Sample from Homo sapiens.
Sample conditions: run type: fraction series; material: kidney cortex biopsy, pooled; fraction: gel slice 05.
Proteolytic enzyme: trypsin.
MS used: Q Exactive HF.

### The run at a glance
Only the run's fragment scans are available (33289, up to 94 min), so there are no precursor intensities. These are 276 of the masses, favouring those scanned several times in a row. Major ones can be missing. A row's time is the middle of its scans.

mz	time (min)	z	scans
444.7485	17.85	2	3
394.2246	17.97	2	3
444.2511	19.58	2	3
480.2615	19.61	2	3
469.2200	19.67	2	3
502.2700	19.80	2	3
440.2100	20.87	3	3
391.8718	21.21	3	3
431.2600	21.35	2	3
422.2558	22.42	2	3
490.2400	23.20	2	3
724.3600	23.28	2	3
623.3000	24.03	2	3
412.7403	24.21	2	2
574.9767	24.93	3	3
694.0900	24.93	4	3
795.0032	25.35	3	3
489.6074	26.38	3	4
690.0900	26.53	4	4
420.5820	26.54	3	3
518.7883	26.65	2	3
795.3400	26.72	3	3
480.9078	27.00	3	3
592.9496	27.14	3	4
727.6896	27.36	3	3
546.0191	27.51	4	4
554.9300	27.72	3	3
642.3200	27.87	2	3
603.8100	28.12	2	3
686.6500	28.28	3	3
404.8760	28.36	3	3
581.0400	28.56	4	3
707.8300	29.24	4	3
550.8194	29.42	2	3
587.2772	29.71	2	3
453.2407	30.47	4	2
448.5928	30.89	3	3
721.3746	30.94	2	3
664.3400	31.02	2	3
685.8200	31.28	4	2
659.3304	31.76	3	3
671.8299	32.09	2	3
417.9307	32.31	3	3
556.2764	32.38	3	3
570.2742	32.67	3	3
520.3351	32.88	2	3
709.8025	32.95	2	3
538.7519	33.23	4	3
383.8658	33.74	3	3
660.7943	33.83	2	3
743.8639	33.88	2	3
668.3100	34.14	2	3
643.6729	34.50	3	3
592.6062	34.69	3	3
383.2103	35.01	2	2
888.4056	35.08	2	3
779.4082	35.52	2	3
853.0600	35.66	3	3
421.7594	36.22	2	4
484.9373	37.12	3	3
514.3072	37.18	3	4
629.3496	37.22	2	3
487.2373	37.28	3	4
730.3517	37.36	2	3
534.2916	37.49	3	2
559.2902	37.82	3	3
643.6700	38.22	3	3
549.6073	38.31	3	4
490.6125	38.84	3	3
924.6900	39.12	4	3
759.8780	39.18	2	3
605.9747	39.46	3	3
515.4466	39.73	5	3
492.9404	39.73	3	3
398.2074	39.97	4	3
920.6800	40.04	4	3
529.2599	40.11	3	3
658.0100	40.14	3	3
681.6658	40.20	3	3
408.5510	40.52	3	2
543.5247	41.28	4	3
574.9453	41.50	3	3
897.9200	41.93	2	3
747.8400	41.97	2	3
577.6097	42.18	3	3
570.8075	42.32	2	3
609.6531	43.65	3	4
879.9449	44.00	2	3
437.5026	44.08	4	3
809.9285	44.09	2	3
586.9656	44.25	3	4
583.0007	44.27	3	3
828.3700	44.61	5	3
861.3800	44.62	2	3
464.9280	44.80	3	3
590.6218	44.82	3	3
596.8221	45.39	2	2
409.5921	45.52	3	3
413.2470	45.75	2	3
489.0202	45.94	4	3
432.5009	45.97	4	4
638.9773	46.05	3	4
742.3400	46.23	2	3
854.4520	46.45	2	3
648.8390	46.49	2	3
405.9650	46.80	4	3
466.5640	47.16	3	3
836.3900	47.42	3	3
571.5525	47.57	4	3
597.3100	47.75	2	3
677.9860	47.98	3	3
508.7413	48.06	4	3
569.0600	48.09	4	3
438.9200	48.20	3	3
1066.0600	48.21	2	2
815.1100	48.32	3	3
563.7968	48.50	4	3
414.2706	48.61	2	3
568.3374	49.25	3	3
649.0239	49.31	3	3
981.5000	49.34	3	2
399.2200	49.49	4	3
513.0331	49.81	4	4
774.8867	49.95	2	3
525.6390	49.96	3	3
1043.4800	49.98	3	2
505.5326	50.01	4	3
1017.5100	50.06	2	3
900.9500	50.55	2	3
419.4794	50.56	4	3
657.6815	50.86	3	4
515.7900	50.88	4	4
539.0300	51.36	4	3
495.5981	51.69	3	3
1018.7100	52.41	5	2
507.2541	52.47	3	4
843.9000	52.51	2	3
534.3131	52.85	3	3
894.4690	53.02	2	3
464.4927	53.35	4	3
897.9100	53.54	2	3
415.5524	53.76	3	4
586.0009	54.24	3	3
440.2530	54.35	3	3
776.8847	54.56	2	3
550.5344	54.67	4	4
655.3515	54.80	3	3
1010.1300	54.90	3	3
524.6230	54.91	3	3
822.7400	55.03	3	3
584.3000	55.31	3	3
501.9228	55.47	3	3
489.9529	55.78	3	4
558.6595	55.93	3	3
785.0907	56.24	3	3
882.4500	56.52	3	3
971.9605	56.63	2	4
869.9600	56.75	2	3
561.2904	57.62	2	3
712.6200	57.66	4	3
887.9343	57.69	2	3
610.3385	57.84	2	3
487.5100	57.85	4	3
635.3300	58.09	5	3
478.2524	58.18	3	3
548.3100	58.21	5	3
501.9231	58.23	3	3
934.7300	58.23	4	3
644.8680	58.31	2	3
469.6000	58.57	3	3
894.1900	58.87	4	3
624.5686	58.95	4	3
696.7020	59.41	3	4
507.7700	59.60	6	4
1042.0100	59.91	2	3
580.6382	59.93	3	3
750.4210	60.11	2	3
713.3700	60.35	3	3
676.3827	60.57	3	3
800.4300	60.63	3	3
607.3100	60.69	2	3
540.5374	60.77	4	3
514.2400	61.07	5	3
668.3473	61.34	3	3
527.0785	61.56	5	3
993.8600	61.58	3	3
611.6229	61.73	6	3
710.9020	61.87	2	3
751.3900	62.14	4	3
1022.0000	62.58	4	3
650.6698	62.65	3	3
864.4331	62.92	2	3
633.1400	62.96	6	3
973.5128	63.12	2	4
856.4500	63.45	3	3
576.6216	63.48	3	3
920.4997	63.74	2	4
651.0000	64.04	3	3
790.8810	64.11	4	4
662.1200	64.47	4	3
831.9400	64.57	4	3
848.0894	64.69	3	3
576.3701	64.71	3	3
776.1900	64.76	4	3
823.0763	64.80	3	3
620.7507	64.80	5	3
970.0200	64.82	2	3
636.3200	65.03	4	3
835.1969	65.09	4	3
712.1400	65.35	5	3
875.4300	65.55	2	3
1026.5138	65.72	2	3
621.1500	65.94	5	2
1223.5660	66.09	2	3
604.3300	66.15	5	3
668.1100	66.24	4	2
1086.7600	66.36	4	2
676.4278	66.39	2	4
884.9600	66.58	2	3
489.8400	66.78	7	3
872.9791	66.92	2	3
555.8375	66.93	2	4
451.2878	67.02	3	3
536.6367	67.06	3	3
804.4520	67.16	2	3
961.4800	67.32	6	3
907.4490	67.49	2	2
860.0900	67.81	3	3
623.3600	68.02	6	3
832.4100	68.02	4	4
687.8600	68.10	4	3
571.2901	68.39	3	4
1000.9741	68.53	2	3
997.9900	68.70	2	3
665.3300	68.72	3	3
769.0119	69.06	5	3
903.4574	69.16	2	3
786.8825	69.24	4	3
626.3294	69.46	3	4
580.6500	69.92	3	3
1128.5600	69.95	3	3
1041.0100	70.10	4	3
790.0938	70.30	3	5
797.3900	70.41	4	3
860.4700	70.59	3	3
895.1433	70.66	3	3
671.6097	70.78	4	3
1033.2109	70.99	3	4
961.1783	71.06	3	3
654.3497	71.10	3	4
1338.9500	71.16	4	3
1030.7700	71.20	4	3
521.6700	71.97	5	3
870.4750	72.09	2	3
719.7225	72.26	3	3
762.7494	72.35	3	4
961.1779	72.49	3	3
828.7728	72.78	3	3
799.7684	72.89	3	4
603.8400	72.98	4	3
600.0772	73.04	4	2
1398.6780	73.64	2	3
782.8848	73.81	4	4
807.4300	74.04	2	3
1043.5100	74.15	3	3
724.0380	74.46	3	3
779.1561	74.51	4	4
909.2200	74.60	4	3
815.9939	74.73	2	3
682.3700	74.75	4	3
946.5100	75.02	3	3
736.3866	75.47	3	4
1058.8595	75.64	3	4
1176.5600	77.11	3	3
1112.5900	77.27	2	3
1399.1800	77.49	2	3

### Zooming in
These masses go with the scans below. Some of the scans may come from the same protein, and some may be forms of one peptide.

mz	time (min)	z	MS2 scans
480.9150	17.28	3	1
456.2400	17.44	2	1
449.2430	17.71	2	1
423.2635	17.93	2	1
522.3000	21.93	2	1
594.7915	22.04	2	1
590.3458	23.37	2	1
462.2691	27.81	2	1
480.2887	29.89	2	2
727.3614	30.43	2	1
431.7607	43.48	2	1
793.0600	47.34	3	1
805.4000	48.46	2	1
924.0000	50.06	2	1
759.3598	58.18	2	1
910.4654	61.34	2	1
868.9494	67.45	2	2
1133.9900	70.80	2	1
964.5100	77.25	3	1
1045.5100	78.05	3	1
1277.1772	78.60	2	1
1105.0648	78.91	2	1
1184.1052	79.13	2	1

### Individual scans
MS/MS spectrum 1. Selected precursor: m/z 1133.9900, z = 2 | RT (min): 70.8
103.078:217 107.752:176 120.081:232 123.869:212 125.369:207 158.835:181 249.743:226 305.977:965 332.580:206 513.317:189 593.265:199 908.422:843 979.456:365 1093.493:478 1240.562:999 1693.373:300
Possible peptides: {"SC[+57.0215]STFEQWFNAPFAMTGER at M+1": "90%"}
Identified fragments:
1240.562 → y11
908.422 → y8
1093.493 → y10
979.456 → y9
120.081 → imm F
593.265 → y5

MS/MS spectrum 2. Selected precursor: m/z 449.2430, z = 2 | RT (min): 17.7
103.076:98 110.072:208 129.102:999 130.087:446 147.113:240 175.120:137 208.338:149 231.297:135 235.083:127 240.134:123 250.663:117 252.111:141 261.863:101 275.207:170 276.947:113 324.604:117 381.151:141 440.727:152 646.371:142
Possible peptides: {"NHELEKK": "98%"}
Identified fragments:
129.102 → y1-H2O
130.087 → y1-NH3
147.113 → y1
110.072 → imm H
275.207 → y2
440.727 → precursor-NH3^2
646.371 → y5
381.151 → b3
252.111 → b2
235.083 → b2-NH3

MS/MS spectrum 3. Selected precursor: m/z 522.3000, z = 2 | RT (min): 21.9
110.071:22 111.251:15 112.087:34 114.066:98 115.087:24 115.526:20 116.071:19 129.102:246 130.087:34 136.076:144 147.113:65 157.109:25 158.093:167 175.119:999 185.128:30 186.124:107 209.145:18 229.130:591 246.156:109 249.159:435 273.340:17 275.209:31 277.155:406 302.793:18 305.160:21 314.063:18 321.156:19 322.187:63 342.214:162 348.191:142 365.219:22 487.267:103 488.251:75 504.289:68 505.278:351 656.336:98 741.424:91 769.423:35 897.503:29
Possible peptides: no reliable match

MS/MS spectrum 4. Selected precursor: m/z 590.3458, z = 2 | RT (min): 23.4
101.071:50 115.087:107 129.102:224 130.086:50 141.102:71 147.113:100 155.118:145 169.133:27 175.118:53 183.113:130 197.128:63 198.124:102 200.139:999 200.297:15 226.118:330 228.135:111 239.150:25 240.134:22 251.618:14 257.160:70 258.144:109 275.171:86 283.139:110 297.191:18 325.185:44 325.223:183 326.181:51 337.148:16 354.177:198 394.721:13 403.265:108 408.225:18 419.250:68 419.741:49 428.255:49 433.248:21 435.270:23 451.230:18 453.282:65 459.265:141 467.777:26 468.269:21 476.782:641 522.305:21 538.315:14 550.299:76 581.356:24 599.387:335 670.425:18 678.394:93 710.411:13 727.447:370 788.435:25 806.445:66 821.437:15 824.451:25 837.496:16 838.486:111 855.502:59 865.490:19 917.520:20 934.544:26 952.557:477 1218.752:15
Possible peptides: {"NIPQGAPVKQK": "99%"}
Identified fragments:
200.139 → a2
476.782 → y9^2
952.557 → y9
727.447 → y7
599.387 → y5
226.118 → internal PQ
129.102 → y1-H2O
354.177 → internal PQGA
325.223 → internal PVK
228.135 → b2
283.139 → internal PQG
258.144 → y2-NH3
403.265 → y3
198.124 → internal PQ-CO
147.113 → y1
275.171 → y2
550.299 → internal PQGAPV
257.160 → y2-H2O
453.282 → internal PVKQ
197.128 → internal PV
855.502 → y8
130.086 → y1-NH3
101.071 → imm Q
428.255 → y8^2
419.741 → y8-NH3^2
325.185 → b3
169.133 → internal PV-CO
468.269 → y9-NH3^2
670.425 → y6
297.191 → a3
451.230 → internal PQGAP

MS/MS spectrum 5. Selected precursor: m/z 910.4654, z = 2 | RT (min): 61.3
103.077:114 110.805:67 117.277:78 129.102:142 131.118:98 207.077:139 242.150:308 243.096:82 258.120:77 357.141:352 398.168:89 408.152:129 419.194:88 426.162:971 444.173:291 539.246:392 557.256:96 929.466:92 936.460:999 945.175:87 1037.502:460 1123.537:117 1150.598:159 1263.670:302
Possible peptides: {"[+42.0106]-EANSIIITPGYGLC[+57.0215]AAK": "40%"}
Identified fragments:
936.460 → y9
426.162 → b4-H2O
1037.502 → y10
539.246 → b5-H2O
357.141 → b3
1263.670 → y12
444.173 → b4
1150.598 → y11
129.102 → y1-H2O
557.256 → b5
419.194 → internal TPGY
243.096 → b2

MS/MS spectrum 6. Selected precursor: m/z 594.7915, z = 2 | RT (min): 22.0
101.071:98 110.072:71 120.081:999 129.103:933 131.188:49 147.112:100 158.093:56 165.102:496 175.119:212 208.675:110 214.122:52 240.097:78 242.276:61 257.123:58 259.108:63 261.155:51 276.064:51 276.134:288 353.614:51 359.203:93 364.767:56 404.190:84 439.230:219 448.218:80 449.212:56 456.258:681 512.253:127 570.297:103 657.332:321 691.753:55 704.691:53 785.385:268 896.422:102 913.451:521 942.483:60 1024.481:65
Possible peptides: {"FQQQSNPPSR": "99%"}
Identified fragments:
120.081 → imm F
456.258 → y4
913.451 → y8
657.332 → y6
276.134 → b2
785.385 → y7
439.230 → y4-NH3
175.119 → y1
512.253 → y9-H2O^2
570.297 → y5
896.422 → y8-NH3
101.071 → imm Q
359.203 → y3
404.190 → b3
448.218 → y8-H2O^2
1024.481 → y9-NH3
259.108 → b2-NH3
257.123 → internal QQ
158.093 → y1-NH3

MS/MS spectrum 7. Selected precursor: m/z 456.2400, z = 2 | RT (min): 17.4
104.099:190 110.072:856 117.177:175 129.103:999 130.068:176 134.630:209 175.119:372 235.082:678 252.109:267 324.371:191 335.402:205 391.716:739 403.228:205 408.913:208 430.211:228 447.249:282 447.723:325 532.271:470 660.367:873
Possible peptides: {"NHKEVER": "98%"}
Identified fragments:
660.367 → y5
110.072 → imm H
235.082 → b2-NH3
532.271 → y4
175.119 → y1
447.723 → precursor-NH3^2
252.109 → b2
403.228 → y3

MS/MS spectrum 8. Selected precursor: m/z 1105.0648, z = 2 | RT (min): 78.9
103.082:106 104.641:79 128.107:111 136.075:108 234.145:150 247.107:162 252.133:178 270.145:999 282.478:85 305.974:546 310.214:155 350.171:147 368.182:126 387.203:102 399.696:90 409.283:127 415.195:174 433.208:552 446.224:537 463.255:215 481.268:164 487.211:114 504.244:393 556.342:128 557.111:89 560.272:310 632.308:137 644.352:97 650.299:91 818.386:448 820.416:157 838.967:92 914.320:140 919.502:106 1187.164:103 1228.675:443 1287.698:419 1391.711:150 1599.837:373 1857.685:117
Possible peptides: {"[+42.0106]-LNYAQWYPIVVFLNPDSK": "90%"}
Identified fragments:
270.145 → b2
433.208 → b3
446.224 → y4
818.386 → b6
1228.675 → y11
504.244 → b4
560.272 → y5
252.133 → b2-H2O
415.195 → b3-H2O
820.416 → y7
310.214 → internal PIV
234.145 → y2
632.308 → b5
409.283 → internal PIVV
487.211 → b4-NH3
128.107 → a1
136.075 → imm Y
919.502 → y8

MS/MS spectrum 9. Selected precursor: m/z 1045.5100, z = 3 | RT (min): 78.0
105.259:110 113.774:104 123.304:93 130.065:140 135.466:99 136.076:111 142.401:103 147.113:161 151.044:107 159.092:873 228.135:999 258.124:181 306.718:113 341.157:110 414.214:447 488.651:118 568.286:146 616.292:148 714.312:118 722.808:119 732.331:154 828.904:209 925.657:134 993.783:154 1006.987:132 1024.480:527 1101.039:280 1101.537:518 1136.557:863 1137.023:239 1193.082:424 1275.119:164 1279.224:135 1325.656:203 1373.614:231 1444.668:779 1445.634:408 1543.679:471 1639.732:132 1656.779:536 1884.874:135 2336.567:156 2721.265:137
Possible peptides: {"LNWATYLASTENIIVASFDGRGSGYQGDK at M+1": "25%"}
Identified fragments:
228.135 → b2
159.092 → imm W
1136.557 → y22^2
1444.668 → y14
1656.779 → y16
1024.480 → y10
1101.537 → y21^2+i
414.214 → b3
1193.082 → y23^2
1101.039 → y21^2
1373.614 → y13
828.904 → y16^2
258.124 → internal WA
147.113 → y1
732.331 → b6-NH3
568.286 → b5-H2O
1006.987 → y19^2
714.312 → y14-NH3^2
136.076 → imm Y

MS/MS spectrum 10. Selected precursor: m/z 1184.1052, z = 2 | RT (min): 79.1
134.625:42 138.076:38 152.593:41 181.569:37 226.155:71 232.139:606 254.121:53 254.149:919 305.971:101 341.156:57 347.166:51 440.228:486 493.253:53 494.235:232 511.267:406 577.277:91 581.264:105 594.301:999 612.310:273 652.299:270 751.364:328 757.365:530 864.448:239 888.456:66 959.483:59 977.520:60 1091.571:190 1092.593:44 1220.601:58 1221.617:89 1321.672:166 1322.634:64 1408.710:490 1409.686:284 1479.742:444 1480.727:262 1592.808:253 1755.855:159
Possible peptides: {"[+26.0157]-LNWATYLASTENIIVASFDGR": "90%"}
Identified fragments:
594.301 → b5-H2O
254.149 → b2
232.139 → y2
757.365 → b6-H2O
1408.710 → y13
440.228 → b3
1479.742 → y14
511.267 → b4
751.364 → y7
612.310 → b5
652.299 → y6
1592.808 → y15
864.448 → y8
494.235 → y4
1091.571 → y10
1321.672 → y12
1755.855 → y16
581.264 → y5
226.155 → a2
888.456 → b7
977.520 → y9
959.483 → b8
1220.601 → y11
493.253 → b4-H2O
347.166 → y3

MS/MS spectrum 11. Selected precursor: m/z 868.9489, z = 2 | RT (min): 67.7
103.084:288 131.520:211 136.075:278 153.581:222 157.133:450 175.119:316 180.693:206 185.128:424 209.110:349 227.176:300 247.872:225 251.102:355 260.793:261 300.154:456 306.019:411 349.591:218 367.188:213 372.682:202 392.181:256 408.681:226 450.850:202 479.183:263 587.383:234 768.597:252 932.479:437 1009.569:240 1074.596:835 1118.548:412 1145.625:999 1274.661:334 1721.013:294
Possible peptides: {"AIDYEAC[+57.0215]DLVTLVVR": "99%"}
Identified fragments:
1145.625 → y10
1074.596 → y9
300.154 → b3
157.133 → a2
185.128 → b2
1274.661 → y11
175.119 → y1
136.075 → imm Y
392.181 → internal IDY
587.383 → y5

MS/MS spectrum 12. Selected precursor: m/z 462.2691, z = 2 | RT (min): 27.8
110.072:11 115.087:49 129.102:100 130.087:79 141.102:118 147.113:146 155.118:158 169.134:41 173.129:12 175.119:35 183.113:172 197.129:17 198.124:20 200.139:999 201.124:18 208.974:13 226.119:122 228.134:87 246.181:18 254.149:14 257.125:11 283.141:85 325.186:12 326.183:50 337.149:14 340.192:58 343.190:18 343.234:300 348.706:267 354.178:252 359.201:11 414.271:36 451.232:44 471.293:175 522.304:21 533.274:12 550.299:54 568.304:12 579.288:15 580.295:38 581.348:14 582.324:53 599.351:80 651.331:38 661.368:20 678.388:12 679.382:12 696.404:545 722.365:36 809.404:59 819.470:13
Relative to scan 4, the neutral mass is about 256.15 Da lighter. The peaks in common include scan 4's b2, b3 and y1. Shifted by that mass: scan 4's y5 to 343.234 (y3 here), y6 to 414.271 (y4 here), y7 to 471.293 (y5 here), y8 to 599.351 (y6 here), y9 to 696.404 (y7 here).
Possible peptides: {"NIPQGAPVK": "99%"}
Identified fragments:
200.139 → a2
696.404 → y7
343.234 → y3
348.706 → y7^2
354.178 → internal PQGA
471.293 → y5
147.113 → y1
226.119 → internal PQ
129.102 → y1-H2O
228.134 → b2
283.141 → internal PQG
599.351 → y6
130.087 → y1-NH3
340.192 → y7-NH3^2
550.299 → internal PQGAPV
582.324 → y6-NH3
451.232 → internal PQGAP
169.134 → internal PV-CO
414.271 → y4
198.124 → internal PQ-CO
246.181 → y2
197.129 → internal PV
325.186 → b3
679.382 → y7-NH3
257.125 → internal QGA

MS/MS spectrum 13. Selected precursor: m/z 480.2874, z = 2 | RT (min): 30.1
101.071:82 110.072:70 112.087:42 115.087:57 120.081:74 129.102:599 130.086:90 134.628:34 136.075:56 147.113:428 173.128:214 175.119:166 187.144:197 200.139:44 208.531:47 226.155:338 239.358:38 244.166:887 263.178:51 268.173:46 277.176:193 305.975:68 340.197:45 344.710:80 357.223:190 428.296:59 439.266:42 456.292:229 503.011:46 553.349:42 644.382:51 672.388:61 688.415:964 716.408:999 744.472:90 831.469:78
Possible peptides: {"TVRVPYPK": "99%"}
Identified fragments:
716.408 → b6
688.415 → a6
244.166 → y2
129.102 → y1-H2O
147.113 → y1
226.155 → y2-H2O
456.292 → b4
173.128 → a2
277.176 → b5^2
357.223 → b3
130.086 → y1-NH3
428.296 → a4
136.075 → imm Y
268.173 → b5-H2O^2
340.197 → b3-NH3
112.087 → imm R-NH3
439.266 → b4-NH3
553.349 → b5

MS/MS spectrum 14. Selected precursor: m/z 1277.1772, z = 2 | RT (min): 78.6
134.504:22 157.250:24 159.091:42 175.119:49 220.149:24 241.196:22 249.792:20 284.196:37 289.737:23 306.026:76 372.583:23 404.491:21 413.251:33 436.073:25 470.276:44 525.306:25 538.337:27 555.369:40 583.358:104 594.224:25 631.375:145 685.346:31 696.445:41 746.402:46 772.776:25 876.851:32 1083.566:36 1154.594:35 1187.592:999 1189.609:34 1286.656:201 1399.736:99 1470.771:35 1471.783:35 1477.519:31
Possible peptides: {"GLLWLLEEEALVPGASEDTLLER": "99%"}
Identified fragments:
1187.592 → y11
1286.656 → y12
631.375 → y5
583.358 → b5
1399.736 → y13
175.119 → y1
746.402 → y6
470.276 → b4
159.091 → imm W
696.445 → b6
284.196 → b3
1083.566 → b9
1154.594 → b10
1471.783 → y14+i
1470.771 → y14
413.251 → internal LLW

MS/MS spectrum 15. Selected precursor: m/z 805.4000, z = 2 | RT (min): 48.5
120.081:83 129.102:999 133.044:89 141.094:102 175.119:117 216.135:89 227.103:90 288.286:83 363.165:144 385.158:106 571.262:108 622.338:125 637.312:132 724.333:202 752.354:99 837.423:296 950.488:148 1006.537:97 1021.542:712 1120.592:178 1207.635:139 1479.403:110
Possible peptides: {"EIC[+57.0215]SVAIISGGQGYR": "90%"}
Identified fragments:
1021.542 → y10
837.423 → y8
724.333 → y7
1120.592 → y11
950.488 → y9
1207.635 → y12
637.312 → y6
175.119 → y1
571.262 → b5-H2O
385.158 → b3-H2O
133.044 → imm C(cam)

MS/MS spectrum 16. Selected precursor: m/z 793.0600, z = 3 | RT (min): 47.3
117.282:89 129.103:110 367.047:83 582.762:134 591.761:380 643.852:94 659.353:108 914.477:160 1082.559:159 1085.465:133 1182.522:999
Possible peptides: {"KTAAGVMPSAPAIPGTNMYNTER": "60%"}
Identified fragments:
1182.522 → y10
591.761 → y10^2
914.477 → b10
1082.559 → b12
582.762 → y10-H2O^2
1085.465 → y9
659.353 → b7

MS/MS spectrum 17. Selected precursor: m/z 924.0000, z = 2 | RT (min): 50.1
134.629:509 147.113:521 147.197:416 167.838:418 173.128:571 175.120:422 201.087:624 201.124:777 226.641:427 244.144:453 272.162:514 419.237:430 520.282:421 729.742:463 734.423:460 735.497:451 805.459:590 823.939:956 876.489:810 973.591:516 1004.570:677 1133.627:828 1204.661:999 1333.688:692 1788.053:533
Possible peptides: {"TVAELEAEKAATITPFR": "99%"}
Identified fragments:
1204.661 → y11
823.939 → y15^2
1133.627 → y10
876.489 → y8
201.124 → b2
1333.688 → y12
1004.570 → y9
201.087 → internal AE
805.459 → y7
173.128 → a2
272.162 → b3
734.423 → y6
419.237 → y3
175.120 → y1
520.282 → y4

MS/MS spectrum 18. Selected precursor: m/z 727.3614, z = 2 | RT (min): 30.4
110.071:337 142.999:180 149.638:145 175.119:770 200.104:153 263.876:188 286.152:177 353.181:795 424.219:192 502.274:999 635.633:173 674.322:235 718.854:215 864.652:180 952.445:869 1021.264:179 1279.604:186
Possible peptides: {"[-17.0265]-QLQAAERGDAQQR": "90%"}
Identified fragments:
502.274 → y4
952.445 → b9
353.181 → b3
175.119 → y1
674.322 → y6
718.854 → precursor-NH3^2
424.219 → b4
1279.604 → b12
286.152 → y2-NH3
200.104 → internal QA

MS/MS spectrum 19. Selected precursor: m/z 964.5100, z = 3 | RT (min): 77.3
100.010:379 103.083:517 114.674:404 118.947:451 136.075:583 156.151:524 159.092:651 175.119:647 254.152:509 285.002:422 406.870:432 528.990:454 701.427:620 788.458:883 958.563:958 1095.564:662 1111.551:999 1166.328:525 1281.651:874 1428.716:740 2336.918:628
Possible peptides: {"TGISSSHLQALWIGYSTEGLSAALASLR at M+2": "60%"}
Identified fragments:
958.563 → y10
788.458 → y8
1281.651 → b12
1095.564 → b11
159.092 → imm W
175.119 → y1
701.427 → y7
136.075 → imm Y
254.152 → b3-H2O

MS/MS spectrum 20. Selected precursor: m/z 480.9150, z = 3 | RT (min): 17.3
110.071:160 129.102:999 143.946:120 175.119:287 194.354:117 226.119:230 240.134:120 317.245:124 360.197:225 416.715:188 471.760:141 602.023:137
Possible peptides: {"KKQLEDLSYC[+57.0215]R at M+1": "75%"}
Identified fragments:
129.102 → b2^2
175.119 → y1
471.760 → b8^2

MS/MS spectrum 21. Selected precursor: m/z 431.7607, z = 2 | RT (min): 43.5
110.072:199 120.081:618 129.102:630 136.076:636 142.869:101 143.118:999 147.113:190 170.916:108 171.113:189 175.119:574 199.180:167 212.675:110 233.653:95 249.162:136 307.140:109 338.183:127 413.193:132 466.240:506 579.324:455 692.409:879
Possible peptides: {"GILLQYR": "99%"}
Identified fragments:
143.118 → a2
692.409 → y5
136.076 → imm Y
175.119 → y1
466.240 → y3
579.324 → y4
171.113 → b2
338.183 → y2

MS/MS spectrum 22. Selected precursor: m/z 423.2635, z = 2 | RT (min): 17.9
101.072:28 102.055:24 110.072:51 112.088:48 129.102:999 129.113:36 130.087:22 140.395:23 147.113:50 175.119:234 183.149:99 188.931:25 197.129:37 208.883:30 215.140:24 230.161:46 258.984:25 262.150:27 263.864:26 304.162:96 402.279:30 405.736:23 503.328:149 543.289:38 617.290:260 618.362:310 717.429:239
Possible peptides: {"KVDTVKR": "99%"}
Identified fragments:
618.362 → y5
717.429 → y6
175.119 → y1
503.328 → y4
112.088 → imm R-NH3
129.113 → imm R
402.279 → y3

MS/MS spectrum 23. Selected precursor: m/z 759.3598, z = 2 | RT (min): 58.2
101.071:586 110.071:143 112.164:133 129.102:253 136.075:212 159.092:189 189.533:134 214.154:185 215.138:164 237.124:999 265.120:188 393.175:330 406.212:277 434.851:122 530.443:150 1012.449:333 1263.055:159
Possible peptides: {"TYQIGWDTFC[+57.0215]VK": "90%"}
Identified fragments:
237.124 → a2
101.071 → imm Q
1012.449 → y8
393.175 → b3
406.212 → y3
129.102 → y1-H2O
136.075 → imm Y
159.092 → imm W
265.120 → b2

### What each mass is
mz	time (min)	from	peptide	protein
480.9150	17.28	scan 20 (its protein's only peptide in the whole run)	KKQLEDLSYC[+57.0215]R at M+1 (uncertain)	NUP88, if the peptide is right (rests on one peptide)
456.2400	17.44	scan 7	NHKEVER	TJP1
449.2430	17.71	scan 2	NHELEKK	MYO18A (or a close relative)
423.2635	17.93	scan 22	KVDTVKR	USP9X (or a close relative)
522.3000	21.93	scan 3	unassigned	-
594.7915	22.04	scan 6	FQQQSNPPSR	TANC1
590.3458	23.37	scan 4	NIPQGAPVKQK	NNT
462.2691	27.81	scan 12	NIPQGAPVK	NNT
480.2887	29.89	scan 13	TVRVPYPK	DPP4
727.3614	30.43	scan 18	[-17.0265]-QLQAAERGDAQQR	LAMA4
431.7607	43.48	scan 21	GILLQYR	ARHGEF10L
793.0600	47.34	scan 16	KTAAGVMPSAPAIPGTNMYNTER (uncertain)	CDHR2, if the peptide is right
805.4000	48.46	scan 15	EIC[+57.0215]SVAIISGGQGYR	ARHGEF10L
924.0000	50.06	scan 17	TVAELEAEKAATITPFR	NNT
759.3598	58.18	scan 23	TYQIGWDTFC[+57.0215]VK	COL12A1
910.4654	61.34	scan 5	[+42.0106]-EANSIIITPGYGLC[+57.0215]AAK (only a guess)	NNT, if the peptide is right
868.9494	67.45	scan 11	AIDYEAC[+57.0215]DLVTLVVR	CDHR2
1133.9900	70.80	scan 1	SC[+57.0215]STFEQWFNAPFAMTGER at M+1	SMARCA2
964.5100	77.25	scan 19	TGISSSHLQALWIGYSTEGLSAALASLR at M+2 (uncertain)	TANC1, if the peptide is right
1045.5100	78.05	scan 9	LNWATYLASTENIIVASFDGRGSGYQGDK at M+1 (only a guess)	DPP4, if the peptide is right
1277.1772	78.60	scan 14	GLLWLLEEEALVPGASEDTLLER	MYO18A
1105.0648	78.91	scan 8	[+42.0106]-LNYAQWYPIVVFLNPDSK	TJP1
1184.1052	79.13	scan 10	[+26.0157]-LNWATYLASTENIIVASFDGR	DPP4

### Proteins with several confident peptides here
- Scans 2 and 14: 2 peptides of Unconventional myosin-XVIIIa (MYO18A, Q92614). These scans cover residues 878-900 and 1453-1459 of its 2054 residues. 1 of the peptides could also come from a close relative.
- Scans 4, 12 and 17: 3 peptides of NAD(P) transhydrogenase, mitochondrial (NNT, Q13423). These scans cover residues 443-470 of its 1086 residues. Scan 5 may belong here too.
- Scans 7 and 8: 2 peptides of Tight junction protein 1 (TJP1, Q07157). These scans cover residues 565-571 and 716-733 of its 1748 residues.
- Scans 10 and 13: 2 peptides of Dipeptidyl peptidase 4 (DPP4, P27487). These scans cover residues 251-258 and 561-581 of its 766 residues. Scan 9 may belong here too.
- Scans 15 and 21: 2 peptides of Rho guanine nucleotide exchange factor 10-like protein (ARHGEF10L, Q9HCE6). These scans cover residues 1170-1176 and 1234-1248 of its 1279 residues.